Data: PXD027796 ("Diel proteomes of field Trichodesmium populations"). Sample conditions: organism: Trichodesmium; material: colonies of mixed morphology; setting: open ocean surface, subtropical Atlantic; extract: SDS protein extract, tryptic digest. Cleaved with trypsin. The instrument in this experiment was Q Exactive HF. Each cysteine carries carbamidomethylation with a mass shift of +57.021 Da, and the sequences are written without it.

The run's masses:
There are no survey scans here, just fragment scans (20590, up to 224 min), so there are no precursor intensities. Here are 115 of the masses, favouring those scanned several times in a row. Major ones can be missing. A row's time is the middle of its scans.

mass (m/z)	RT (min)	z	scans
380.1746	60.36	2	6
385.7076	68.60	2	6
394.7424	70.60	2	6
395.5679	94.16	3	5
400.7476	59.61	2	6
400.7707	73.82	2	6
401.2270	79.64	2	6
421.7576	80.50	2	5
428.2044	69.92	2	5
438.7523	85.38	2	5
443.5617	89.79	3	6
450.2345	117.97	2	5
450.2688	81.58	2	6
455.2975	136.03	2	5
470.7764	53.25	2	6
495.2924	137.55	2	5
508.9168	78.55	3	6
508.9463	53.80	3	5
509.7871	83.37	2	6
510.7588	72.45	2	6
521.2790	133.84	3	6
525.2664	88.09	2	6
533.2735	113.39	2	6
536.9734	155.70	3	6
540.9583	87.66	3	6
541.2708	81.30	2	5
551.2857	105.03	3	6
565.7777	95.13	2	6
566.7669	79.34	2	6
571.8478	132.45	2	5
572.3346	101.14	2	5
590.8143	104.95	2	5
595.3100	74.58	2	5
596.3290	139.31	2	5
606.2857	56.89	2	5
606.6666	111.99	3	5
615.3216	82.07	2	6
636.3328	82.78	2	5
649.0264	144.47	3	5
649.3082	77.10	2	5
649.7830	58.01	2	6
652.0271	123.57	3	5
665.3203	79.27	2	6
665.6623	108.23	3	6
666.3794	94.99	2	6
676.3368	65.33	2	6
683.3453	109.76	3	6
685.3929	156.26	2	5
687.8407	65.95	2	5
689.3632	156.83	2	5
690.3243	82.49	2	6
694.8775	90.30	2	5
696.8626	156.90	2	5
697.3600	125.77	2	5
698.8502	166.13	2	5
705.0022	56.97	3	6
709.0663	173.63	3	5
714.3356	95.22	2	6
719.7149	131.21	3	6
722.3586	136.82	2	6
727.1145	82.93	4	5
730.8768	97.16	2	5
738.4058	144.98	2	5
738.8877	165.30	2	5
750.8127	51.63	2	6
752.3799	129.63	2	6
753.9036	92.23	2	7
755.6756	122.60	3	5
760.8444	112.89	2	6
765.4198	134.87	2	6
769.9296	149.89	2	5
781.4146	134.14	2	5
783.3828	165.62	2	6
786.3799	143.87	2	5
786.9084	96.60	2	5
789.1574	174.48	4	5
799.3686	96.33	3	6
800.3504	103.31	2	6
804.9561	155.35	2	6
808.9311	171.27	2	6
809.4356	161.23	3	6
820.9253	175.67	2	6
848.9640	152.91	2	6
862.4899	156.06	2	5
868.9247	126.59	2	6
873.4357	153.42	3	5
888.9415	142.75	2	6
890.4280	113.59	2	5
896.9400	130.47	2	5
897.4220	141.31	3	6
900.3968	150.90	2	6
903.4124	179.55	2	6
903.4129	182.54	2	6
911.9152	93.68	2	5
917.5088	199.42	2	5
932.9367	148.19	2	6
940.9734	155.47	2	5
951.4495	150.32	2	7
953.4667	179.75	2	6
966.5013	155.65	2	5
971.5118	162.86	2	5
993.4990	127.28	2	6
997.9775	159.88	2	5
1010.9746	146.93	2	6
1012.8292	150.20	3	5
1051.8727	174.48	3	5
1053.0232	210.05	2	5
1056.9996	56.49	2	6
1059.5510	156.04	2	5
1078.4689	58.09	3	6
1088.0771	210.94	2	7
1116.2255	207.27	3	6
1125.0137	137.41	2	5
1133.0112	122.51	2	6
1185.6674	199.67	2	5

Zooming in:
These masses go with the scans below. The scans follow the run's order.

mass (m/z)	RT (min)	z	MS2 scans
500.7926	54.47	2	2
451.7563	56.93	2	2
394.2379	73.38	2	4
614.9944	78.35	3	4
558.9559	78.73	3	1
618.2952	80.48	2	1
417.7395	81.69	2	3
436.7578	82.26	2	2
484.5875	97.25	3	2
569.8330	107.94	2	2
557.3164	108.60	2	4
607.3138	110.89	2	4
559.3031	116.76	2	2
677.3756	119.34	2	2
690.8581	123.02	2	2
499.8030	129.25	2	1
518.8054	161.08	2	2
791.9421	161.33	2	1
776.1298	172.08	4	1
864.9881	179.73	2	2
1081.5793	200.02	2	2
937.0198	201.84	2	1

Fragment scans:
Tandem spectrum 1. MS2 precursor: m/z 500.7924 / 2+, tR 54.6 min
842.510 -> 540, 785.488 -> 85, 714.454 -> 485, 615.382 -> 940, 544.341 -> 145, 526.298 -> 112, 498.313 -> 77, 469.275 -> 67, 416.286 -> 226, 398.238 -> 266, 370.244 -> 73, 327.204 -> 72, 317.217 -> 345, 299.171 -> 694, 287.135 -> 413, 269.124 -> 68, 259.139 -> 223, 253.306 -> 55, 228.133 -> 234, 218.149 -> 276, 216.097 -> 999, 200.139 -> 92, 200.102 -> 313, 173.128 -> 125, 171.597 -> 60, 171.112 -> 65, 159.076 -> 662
Peak annotations: 218.149 = y2; 317.217 = y3; 416.286 = y4; 544.341 = y5; 615.382 = y6; 714.454 = y7; 785.488 = y8; 842.510 = y9; 159.076 = b2; 216.097 = b3; 287.135 = b4; 200.139 = y2-18; 269.124 = b4-18; 259.139 = a4; 171.112 = internal-AV; 200.102 = internal-AQ; 228.133 = internal-QV; 299.171 = internal-VAQ; 327.204 = internal-QVV; 398.238 = internal-VAQV
Top candidate: SAGAVAQVVAK
Assignment confidence: almost certain, 99%

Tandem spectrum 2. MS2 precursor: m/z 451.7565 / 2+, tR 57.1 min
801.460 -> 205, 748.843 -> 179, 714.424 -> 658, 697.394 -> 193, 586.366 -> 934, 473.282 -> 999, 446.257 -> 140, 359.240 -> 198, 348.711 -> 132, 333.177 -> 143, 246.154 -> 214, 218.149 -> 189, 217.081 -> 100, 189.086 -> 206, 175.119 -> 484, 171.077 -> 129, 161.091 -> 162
Peak annotations: 175.119 = y1; 246.154 = y2; 359.240 = y3; 473.282 = y4; 586.366 = y5; 714.424 = y6; 801.460 = y7; 189.086 = b2; 697.394 = y6-17; 171.077 = b2-18; 161.091 = a2
Top candidate: TSQLNLAR
Assignment confidence: almost certain, 99%

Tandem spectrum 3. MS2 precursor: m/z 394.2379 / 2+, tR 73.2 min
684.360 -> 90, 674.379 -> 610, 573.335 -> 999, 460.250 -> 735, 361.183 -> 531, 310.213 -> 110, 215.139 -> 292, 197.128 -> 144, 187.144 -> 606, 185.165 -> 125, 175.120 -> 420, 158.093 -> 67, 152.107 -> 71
Peak annotations: 175.120 = y1; 361.183 = y3; 460.250 = y4; 573.335 = y5; 674.379 = y6; 215.139 = b2; 158.093 = y1-17; 197.128 = b2-18; 310.213 = b3-18; 187.144 = a2
Top candidate: LTLVGER
Assignment confidence: almost certain, 98%

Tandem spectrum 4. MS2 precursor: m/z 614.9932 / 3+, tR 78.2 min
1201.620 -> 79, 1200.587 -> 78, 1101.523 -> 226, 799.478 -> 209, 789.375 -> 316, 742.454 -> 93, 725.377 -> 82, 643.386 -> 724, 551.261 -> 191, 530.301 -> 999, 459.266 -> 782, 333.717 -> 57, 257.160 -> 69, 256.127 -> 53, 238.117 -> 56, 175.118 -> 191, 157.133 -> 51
Peak annotations: 175.118 = y1; 459.266 = y5; 530.301 = y6; 643.386 = y7; 742.454 = y8; 799.478 = y9; 789.375 = b7; 1101.523 = b11; 551.261 = b11^2+; 1200.587 = b12; 257.160 = y2-17; 725.377 = b7-64; 238.117 = internal-PAS-18; 256.127 = internal-PAS
Top candidate: VMM(+15.99)RPASPGTGVIAGGAVR
Assignment confidence: about even, 45%
Other candidates: VM(+15.99)MRPASPGTGVIAGGAVR (about even, 40%); VMMRP(+15.99)ASPGTGVIAGGAVR (less likely, 5%)
The fragments leave the site open.

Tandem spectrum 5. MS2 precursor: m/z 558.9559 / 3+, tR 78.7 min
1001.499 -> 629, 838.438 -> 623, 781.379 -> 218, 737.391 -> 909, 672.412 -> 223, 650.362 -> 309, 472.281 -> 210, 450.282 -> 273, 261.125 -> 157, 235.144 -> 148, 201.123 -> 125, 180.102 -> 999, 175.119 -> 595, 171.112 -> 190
Peak annotations: 175.119 = y1; 450.282 = y3; 650.362 = y5; 737.391 = y6; 838.438 = y7; 1001.499 = y8; 781.379 = y13^2+; 261.125 = b2
Top candidate: IM(+15.99)ADKVYTSAEFKR
Assignment confidence: almost certain, 99%

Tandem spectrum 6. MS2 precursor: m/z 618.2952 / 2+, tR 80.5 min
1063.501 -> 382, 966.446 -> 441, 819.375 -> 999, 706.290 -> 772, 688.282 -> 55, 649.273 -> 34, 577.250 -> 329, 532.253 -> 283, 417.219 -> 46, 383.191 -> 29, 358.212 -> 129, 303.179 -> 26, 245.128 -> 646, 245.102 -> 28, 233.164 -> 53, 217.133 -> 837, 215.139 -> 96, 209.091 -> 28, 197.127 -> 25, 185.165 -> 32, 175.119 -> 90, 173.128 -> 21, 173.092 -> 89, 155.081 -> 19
Peak annotations: 175.119 = y1; 303.179 = y3; 577.250 = y5; 706.290 = y6; 966.446 = y8; 1063.501 = y9; 532.253 = y9^2+; 173.092 = b2; 819.375 = b7; 688.282 = y6-18; 155.081 = b2-18; 217.133 = internal-PF-28; 245.128 = internal-PF; 358.212 = internal-PFI
Top candidate: ATPFIECNGAR
Assignment confidence: almost certain, 99%

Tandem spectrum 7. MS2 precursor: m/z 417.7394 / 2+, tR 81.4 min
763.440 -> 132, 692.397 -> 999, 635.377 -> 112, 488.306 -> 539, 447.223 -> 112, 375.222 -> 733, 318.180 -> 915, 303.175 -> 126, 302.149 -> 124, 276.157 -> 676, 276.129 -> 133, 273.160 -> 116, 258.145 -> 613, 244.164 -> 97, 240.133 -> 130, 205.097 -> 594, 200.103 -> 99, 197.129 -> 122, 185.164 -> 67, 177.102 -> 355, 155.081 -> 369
Peak annotations: 276.157 = y2; 375.222 = y3; 488.306 = y4; 635.377 = y5; 692.397 = y6; 763.440 = y7; 200.103 = b3; 258.145 = y2-18; 177.102 = internal-GF-28; 205.097 = internal-GF; 318.180 = internal-GFL
Top candidate: AAGFLVEK
Assignment confidence: almost certain, 99%

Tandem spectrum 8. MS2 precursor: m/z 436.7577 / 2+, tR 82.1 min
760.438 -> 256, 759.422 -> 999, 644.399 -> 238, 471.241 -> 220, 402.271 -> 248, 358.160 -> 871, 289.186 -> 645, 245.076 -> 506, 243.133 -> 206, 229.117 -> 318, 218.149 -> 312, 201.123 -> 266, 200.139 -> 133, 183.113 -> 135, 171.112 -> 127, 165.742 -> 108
Peak annotations: 218.149 = y2; 289.186 = y3; 402.271 = y4; 644.399 = y6; 759.422 = y7; 229.117 = b2; 358.160 = b3; 471.241 = b4; 200.139 = y2-18; 201.123 = a2; 243.133 = internal-EL; 245.076 = internal-DE
Top candidate: IDELLAAK
Assignment confidence: almost certain, 98%

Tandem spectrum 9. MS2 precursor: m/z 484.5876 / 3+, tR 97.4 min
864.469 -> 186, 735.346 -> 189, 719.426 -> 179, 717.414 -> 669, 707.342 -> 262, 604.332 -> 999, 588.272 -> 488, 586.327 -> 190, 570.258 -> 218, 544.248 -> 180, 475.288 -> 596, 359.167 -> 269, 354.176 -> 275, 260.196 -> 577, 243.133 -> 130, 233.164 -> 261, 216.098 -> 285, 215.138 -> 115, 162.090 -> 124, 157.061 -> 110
Peak annotations: 260.196 = y2; 475.288 = y4; 604.332 = y5; 717.414 = y6; 359.167 = b3; 588.272 = b5; 735.346 = b6; 586.327 = y5-18; 570.258 = b5-18; 215.138 = internal-LE-28; 216.098 = internal-SQ; 243.133 = internal-LE
Top candidate: SDRQTFLESQLK
Assignment confidence: almost certain, 99%

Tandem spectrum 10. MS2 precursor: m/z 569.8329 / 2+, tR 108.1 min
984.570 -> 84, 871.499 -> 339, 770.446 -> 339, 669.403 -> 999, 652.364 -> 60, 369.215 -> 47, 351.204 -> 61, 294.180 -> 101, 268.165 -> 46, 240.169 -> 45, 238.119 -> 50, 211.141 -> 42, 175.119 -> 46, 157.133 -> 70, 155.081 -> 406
Peak annotations: 175.119 = y1; 669.403 = y7; 770.446 = y8; 871.499 = y9; 984.570 = y10; 155.081 = b2; 268.165 = b3; 369.215 = b4; 351.204 = b4-18; 240.169 = a3
Top candidate: GPLTTPIGGGIR
Assignment confidence: highly likely, 90%

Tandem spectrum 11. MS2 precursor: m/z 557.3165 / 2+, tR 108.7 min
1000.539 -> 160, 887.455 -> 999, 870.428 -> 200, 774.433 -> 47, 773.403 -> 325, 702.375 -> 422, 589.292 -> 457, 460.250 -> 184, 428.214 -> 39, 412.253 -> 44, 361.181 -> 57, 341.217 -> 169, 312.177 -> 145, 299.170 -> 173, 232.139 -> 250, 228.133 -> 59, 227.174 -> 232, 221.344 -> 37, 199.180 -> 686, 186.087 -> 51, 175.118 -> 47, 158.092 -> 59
Peak annotations: 175.118 = y1; 232.139 = y2; 361.181 = y3; 460.250 = y4; 589.292 = y5; 702.375 = y6; 773.403 = y7; 887.455 = y8; 1000.539 = y9; 227.174 = b2; 341.217 = b3; 412.253 = b4; 158.092 = y1-17; 870.428 = y8-17; 199.180 = a2; 186.087 = internal-NA; 228.133 = internal-LN; 299.170 = internal-LNA; 428.214 = internal-NALE
Top candidate: ILNALEVEGR
Assignment confidence: almost certain, 99%

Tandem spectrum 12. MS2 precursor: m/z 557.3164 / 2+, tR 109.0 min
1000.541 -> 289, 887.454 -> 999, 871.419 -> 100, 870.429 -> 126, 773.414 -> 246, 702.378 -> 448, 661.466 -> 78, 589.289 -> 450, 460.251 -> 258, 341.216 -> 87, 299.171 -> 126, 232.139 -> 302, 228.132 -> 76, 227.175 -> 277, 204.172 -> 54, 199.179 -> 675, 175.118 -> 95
The same precursor as scan 11 and at about the same time. Recurring here: that scan's y1, y2, y4, y5, y6, y7, y8 and y9.
Peak annotations: 175.118 = y1; 232.139 = y2; 460.251 = y4; 589.289 = y5; 702.378 = y6; 773.414 = y7; 887.454 = y8; 1000.541 = y9; 227.175 = b2; 341.216 = b3; 870.429 = y8-17; 199.179 = a2; 228.132 = internal-LN; 299.171 = internal-LNA
Top candidate: ILNALEVEGR
Assignment confidence: almost certain, 99%

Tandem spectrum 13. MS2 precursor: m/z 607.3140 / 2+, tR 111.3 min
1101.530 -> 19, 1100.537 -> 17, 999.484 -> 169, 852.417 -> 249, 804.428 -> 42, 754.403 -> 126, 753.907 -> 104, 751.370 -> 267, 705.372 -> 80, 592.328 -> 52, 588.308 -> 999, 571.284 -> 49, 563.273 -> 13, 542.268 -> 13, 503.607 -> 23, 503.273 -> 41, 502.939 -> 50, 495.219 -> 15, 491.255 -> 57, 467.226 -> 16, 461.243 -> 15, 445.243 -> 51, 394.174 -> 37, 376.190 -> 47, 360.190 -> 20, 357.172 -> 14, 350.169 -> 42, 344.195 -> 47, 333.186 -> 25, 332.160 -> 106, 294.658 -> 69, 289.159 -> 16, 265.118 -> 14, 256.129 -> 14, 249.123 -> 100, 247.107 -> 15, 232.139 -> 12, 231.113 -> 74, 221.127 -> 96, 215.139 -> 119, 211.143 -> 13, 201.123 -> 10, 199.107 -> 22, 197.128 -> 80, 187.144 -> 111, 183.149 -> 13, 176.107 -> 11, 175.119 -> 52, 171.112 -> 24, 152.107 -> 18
Peak annotations: 175.119 = y1; 232.139 = y2; 333.186 = y3; 491.255 = y5; 588.308 = y6; 294.658 = y6^2+; 751.370 = y7; 376.190 = y7^2+; 852.417 = y8; 999.484 = y9; 1100.537 = y10; 215.139 = b2; 571.284 = y6-17; 197.128 = b2-18; 344.195 = b3-18; 445.243 = b4-18; 187.144 = a2; 221.127 = internal-TF-28; 231.113 = internal-TF-18; 247.107 = internal-TY-18; 249.123 = internal-TF; 256.129 = internal-PAS; 265.118 = internal-TY; 332.160 = internal-YPA; 350.169 = internal-TFT
Top candidate: LTFTYPASTGR
Assignment confidence: almost certain, 99%

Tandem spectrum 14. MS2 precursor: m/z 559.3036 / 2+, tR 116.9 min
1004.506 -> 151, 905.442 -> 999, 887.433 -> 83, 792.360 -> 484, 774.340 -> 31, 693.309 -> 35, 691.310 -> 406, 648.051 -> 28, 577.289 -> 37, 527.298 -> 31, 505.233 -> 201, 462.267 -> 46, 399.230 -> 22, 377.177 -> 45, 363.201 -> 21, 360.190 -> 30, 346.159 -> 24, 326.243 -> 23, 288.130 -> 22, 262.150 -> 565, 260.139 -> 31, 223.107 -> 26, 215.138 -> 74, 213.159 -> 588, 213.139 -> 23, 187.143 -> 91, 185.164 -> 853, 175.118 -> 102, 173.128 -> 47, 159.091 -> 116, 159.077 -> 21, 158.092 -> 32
Peak annotations: 175.118 = y1; 693.309 = y5; 792.360 = y6; 905.442 = y7; 1004.506 = y8; 213.159 = b2; 326.243 = b3; 158.092 = y1-17; 887.433 = y7-18; 185.164 = a2
Top candidate: LVIVE(+14.02)SCQR
Assignment confidence: more likely than not, 70%
Other candidates: IVLSGSTGNNR (less likely, 5%)
The fragments do not clearly separate these candidates.

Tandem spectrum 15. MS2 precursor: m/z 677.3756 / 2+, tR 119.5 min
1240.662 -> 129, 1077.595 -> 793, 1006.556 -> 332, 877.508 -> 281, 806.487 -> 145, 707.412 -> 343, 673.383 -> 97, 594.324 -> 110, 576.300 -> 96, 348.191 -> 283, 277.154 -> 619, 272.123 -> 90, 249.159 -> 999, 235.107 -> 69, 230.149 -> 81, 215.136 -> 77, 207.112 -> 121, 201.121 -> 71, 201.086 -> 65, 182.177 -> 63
Peak annotations: 594.324 = y5; 707.412 = y6; 806.487 = y7; 877.508 = y8; 1006.556 = y9; 1077.595 = y10; 1240.662 = y11; 277.154 = b2; 348.191 = b3; 249.159 = a2; 201.086 = internal-AE; 201.121 = internal-LS; 207.112 = internal-YA-28; 230.149 = internal-TK; 235.107 = internal-YA; 272.123 = internal-AEA
Top candidate: IYAEAVLSMTKK
Assignment confidence: almost certain, 99%

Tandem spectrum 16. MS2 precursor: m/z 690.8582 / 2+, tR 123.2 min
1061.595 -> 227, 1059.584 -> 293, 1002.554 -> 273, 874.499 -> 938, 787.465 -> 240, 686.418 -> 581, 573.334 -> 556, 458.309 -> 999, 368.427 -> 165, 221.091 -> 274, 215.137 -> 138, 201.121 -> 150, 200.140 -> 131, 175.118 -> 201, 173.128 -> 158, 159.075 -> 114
Peak annotations: 175.118 = y1; 458.309 = y4; 573.334 = y5; 686.418 = y6; 787.465 = y7; 874.499 = y8; 1002.554 = y9; 1059.584 = y10; 221.091 = b2; 159.075 = internal-GT; 215.137 = internal-TL
Top candidate: YGTGQSTLDGIIR
Assignment confidence: almost certain, 99%

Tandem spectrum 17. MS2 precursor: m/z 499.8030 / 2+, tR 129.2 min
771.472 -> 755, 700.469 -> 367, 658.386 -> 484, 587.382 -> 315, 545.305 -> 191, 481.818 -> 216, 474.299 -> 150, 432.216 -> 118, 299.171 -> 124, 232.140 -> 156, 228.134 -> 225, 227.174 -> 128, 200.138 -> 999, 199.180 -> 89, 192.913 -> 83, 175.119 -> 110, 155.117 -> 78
Peak annotations: 175.119 = y1; 232.140 = y2; 432.216 = y4; 545.305 = y5; 658.386 = y6; 771.472 = y7; 228.134 = b2; 200.138 = a2; 199.180 = internal-IL-28; 227.174 = internal-IL
Top candidate: NILLLAEGR
Assignment confidence: highly likely, 95%

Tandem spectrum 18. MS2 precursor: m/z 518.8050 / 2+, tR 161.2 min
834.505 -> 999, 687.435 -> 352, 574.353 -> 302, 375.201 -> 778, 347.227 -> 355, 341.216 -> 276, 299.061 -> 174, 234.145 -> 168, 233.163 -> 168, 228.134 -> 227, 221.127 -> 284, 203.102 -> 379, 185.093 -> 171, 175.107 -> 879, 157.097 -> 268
Peak annotations: 234.145 = y2; 347.227 = y3; 574.353 = y5; 687.435 = y6; 834.505 = y7; 203.102 = b2; 185.093 = b2-18; 175.107 = a2; 228.134 = internal-LN; 341.216 = internal-LNI; 375.201 = internal-FLN
Top candidate: TTFLNILSK
Assignment confidence: almost certain, 99%

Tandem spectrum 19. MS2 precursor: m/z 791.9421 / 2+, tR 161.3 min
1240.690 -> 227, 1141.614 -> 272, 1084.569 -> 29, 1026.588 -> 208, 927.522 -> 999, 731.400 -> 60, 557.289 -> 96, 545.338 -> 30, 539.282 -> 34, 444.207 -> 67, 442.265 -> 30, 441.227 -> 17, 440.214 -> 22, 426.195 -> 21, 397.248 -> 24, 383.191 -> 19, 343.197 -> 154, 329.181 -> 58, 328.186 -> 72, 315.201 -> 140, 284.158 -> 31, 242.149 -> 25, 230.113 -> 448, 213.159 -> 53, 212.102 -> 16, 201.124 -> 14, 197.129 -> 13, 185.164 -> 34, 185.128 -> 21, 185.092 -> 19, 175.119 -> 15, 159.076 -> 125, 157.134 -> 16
Peak annotations: none
Top candidate: none found

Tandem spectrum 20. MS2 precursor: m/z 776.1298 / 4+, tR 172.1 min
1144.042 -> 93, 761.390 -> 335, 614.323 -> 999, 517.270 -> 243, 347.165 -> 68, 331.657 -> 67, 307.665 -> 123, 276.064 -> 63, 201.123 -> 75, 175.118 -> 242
Peak annotations: 175.118 = y1; 347.165 = y3; 517.270 = y5; 614.323 = y6; 307.665 = y6^2+; 761.390 = y7; 276.064 = b2; 201.123 = internal-LS
Top candidate: CDVDIRKDLYSNIVLSGGSTM(+15.99)FPGIGDR
Assignment confidence: about even, 60%

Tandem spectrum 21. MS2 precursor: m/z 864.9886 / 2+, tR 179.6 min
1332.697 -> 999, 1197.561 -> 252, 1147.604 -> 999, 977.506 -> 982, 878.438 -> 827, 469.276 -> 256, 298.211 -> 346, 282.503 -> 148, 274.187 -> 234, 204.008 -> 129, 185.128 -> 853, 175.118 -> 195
Peak annotations: 175.118 = y1; 274.187 = y2; 878.438 = y8; 977.506 = y9; 1147.604 = y11; 1332.697 = y13; 185.128 = b2; 298.211 = b3
Top candidate: IALVNAGIVGMTVSEVR
Assignment confidence: almost certain, 99%

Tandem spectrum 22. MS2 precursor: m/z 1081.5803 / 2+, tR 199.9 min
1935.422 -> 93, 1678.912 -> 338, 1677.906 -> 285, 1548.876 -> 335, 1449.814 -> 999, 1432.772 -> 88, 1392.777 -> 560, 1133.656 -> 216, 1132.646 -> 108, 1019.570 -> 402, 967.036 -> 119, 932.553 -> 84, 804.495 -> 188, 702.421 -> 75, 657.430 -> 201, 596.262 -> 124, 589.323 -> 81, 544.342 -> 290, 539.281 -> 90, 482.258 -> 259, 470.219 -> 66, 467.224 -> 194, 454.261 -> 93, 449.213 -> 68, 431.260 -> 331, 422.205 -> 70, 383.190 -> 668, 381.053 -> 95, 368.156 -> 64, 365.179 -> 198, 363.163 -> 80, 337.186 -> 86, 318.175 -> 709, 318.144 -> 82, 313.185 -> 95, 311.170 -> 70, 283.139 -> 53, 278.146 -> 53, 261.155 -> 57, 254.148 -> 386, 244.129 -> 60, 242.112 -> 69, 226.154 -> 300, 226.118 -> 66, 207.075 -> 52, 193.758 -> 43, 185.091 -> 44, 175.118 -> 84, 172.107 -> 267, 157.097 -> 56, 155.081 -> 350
Peak annotations: 261.155 = y2; 318.175 = y3; 431.260 = y4; 544.342 = y5; 657.430 = y6; 804.495 = y7; 932.553 = y8; 1019.570 = y9; 1392.777 = y12; 1449.814 = y13; 1548.876 = y14; 1677.906 = y15; 244.129 = y2-17; 1432.772 = y13-17; 368.156 = b5-18; 467.224 = b6-18; 596.262 = b7-18; 155.081 = internal-PG; 157.097 = internal-GV; 185.091 = internal-SP; 242.112 = internal-SPG; 254.148 = internal-PGV; 318.144 = internal-GPY; 363.163 = internal-SQF; 383.190 = internal-PGVE; 482.258 = internal-PGVEV; 539.281 = internal-PGVEVG; 1678.912 = y15 iso1
Top candidate: GSSPGVEVGPYLSQFLLIGNK
Assignment confidence: almost certain, 99%

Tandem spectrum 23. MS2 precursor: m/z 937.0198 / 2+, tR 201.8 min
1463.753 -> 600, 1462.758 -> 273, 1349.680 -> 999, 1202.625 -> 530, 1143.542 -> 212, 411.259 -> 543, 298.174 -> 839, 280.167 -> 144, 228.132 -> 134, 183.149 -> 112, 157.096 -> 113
Peak annotations: 1202.625 = y9; 1349.680 = y10; 1462.758 = y11; 298.174 = b3; 411.259 = b4; 280.167 = b3-18; 157.096 = a2
Top candidate: SPIILFTYYNPILYR
Assignment confidence: highly likely, 90%

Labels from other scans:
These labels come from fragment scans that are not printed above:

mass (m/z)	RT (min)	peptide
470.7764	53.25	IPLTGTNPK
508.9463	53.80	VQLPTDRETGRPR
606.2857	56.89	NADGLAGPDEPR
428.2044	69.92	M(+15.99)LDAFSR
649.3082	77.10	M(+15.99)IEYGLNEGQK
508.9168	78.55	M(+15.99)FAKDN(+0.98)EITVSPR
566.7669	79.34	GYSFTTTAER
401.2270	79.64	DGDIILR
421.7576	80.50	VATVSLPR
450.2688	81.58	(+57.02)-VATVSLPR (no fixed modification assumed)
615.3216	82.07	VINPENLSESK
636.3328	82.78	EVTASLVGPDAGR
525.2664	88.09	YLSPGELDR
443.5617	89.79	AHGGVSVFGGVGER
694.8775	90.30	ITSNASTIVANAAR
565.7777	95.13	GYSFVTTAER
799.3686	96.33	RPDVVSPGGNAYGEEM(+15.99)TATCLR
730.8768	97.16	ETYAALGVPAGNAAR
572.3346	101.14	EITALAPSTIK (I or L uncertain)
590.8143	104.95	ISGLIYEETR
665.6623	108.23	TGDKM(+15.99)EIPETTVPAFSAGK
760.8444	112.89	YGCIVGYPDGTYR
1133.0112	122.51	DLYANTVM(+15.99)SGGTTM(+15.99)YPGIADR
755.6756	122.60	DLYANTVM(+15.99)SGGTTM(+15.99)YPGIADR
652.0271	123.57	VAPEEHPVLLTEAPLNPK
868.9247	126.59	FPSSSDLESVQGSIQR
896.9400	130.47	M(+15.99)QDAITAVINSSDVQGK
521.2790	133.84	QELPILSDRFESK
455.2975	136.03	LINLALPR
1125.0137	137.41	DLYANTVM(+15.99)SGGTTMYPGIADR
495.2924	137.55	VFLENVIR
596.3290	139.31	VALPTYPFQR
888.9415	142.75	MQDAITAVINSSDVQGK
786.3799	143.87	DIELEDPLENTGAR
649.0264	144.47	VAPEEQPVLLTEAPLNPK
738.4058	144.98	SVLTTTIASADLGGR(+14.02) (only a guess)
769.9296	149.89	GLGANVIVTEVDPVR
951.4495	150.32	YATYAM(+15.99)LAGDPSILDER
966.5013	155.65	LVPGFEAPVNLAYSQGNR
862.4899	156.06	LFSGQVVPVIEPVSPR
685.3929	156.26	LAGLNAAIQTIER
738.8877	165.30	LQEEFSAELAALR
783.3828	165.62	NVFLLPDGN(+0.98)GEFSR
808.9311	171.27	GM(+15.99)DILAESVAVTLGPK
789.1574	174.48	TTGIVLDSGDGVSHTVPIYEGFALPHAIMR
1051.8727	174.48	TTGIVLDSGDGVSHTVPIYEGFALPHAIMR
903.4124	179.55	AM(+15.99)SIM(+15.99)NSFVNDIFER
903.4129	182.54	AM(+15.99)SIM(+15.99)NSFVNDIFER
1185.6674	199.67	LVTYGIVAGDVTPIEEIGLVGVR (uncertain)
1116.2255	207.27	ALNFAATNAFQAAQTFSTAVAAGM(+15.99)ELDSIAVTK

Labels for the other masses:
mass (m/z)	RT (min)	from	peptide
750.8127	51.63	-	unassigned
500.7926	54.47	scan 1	SAGAVAQVVAK
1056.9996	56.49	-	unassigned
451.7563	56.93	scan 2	TSQLNLAR
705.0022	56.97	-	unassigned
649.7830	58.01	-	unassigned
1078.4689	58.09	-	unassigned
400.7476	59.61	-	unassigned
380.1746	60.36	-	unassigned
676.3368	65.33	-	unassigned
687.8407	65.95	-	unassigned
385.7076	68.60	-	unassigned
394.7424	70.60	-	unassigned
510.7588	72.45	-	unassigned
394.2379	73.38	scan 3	LTLVGER
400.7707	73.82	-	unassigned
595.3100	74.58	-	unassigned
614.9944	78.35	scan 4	VMM(+15.99)RPASPGTGVIAGGAVR (site uncertain)
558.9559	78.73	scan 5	IM(+15.99)ADKVYTSAEFKR
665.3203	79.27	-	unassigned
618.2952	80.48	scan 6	ATPFIECNGAR
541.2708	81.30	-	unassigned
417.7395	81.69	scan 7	AAGFLVEK
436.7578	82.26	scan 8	IDELLAAK
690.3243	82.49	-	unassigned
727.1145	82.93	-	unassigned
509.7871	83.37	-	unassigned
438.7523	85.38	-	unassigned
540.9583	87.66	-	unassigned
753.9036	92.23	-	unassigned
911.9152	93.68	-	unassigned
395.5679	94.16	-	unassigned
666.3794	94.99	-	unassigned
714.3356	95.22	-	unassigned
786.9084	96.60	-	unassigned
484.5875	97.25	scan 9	SDRQTFLESQLK
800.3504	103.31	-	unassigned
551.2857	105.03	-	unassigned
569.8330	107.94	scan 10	GPLTTPIGGGIR
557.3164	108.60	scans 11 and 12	ILNALEVEGR
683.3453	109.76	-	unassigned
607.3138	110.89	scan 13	LTFTYPASTGR
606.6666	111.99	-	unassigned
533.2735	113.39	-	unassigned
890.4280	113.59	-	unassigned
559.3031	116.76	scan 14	LVIVE(+14.02)SCQR (uncertain)
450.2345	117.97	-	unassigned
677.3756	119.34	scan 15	IYAEAVLSMTKK
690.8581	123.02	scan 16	YGTGQSTLDGIIR
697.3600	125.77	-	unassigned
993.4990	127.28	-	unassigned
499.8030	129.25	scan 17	NILLLAEGR
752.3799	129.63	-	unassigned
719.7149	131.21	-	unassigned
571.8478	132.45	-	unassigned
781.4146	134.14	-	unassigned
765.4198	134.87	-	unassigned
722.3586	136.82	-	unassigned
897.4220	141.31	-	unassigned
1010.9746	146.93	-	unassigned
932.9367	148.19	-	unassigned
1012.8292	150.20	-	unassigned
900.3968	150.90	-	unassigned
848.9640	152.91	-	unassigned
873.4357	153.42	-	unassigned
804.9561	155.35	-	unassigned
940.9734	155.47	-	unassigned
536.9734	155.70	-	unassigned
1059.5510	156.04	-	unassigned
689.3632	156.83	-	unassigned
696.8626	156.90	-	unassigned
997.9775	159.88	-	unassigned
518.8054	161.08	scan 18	TTFLNILSK
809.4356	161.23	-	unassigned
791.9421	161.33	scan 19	unassigned
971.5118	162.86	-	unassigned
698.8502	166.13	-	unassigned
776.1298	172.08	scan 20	CDVDIRKDLYSNIVLSGGSTM(+15.99)FPGIGDR (uncertain)
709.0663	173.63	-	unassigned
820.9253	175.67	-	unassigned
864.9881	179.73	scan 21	IALVNAGIVGMTVSEVR
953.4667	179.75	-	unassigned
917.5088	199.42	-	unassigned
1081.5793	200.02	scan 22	GSSPGVEVGPYLSQFLLIGNK
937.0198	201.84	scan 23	SPIILFTYYNPILYR
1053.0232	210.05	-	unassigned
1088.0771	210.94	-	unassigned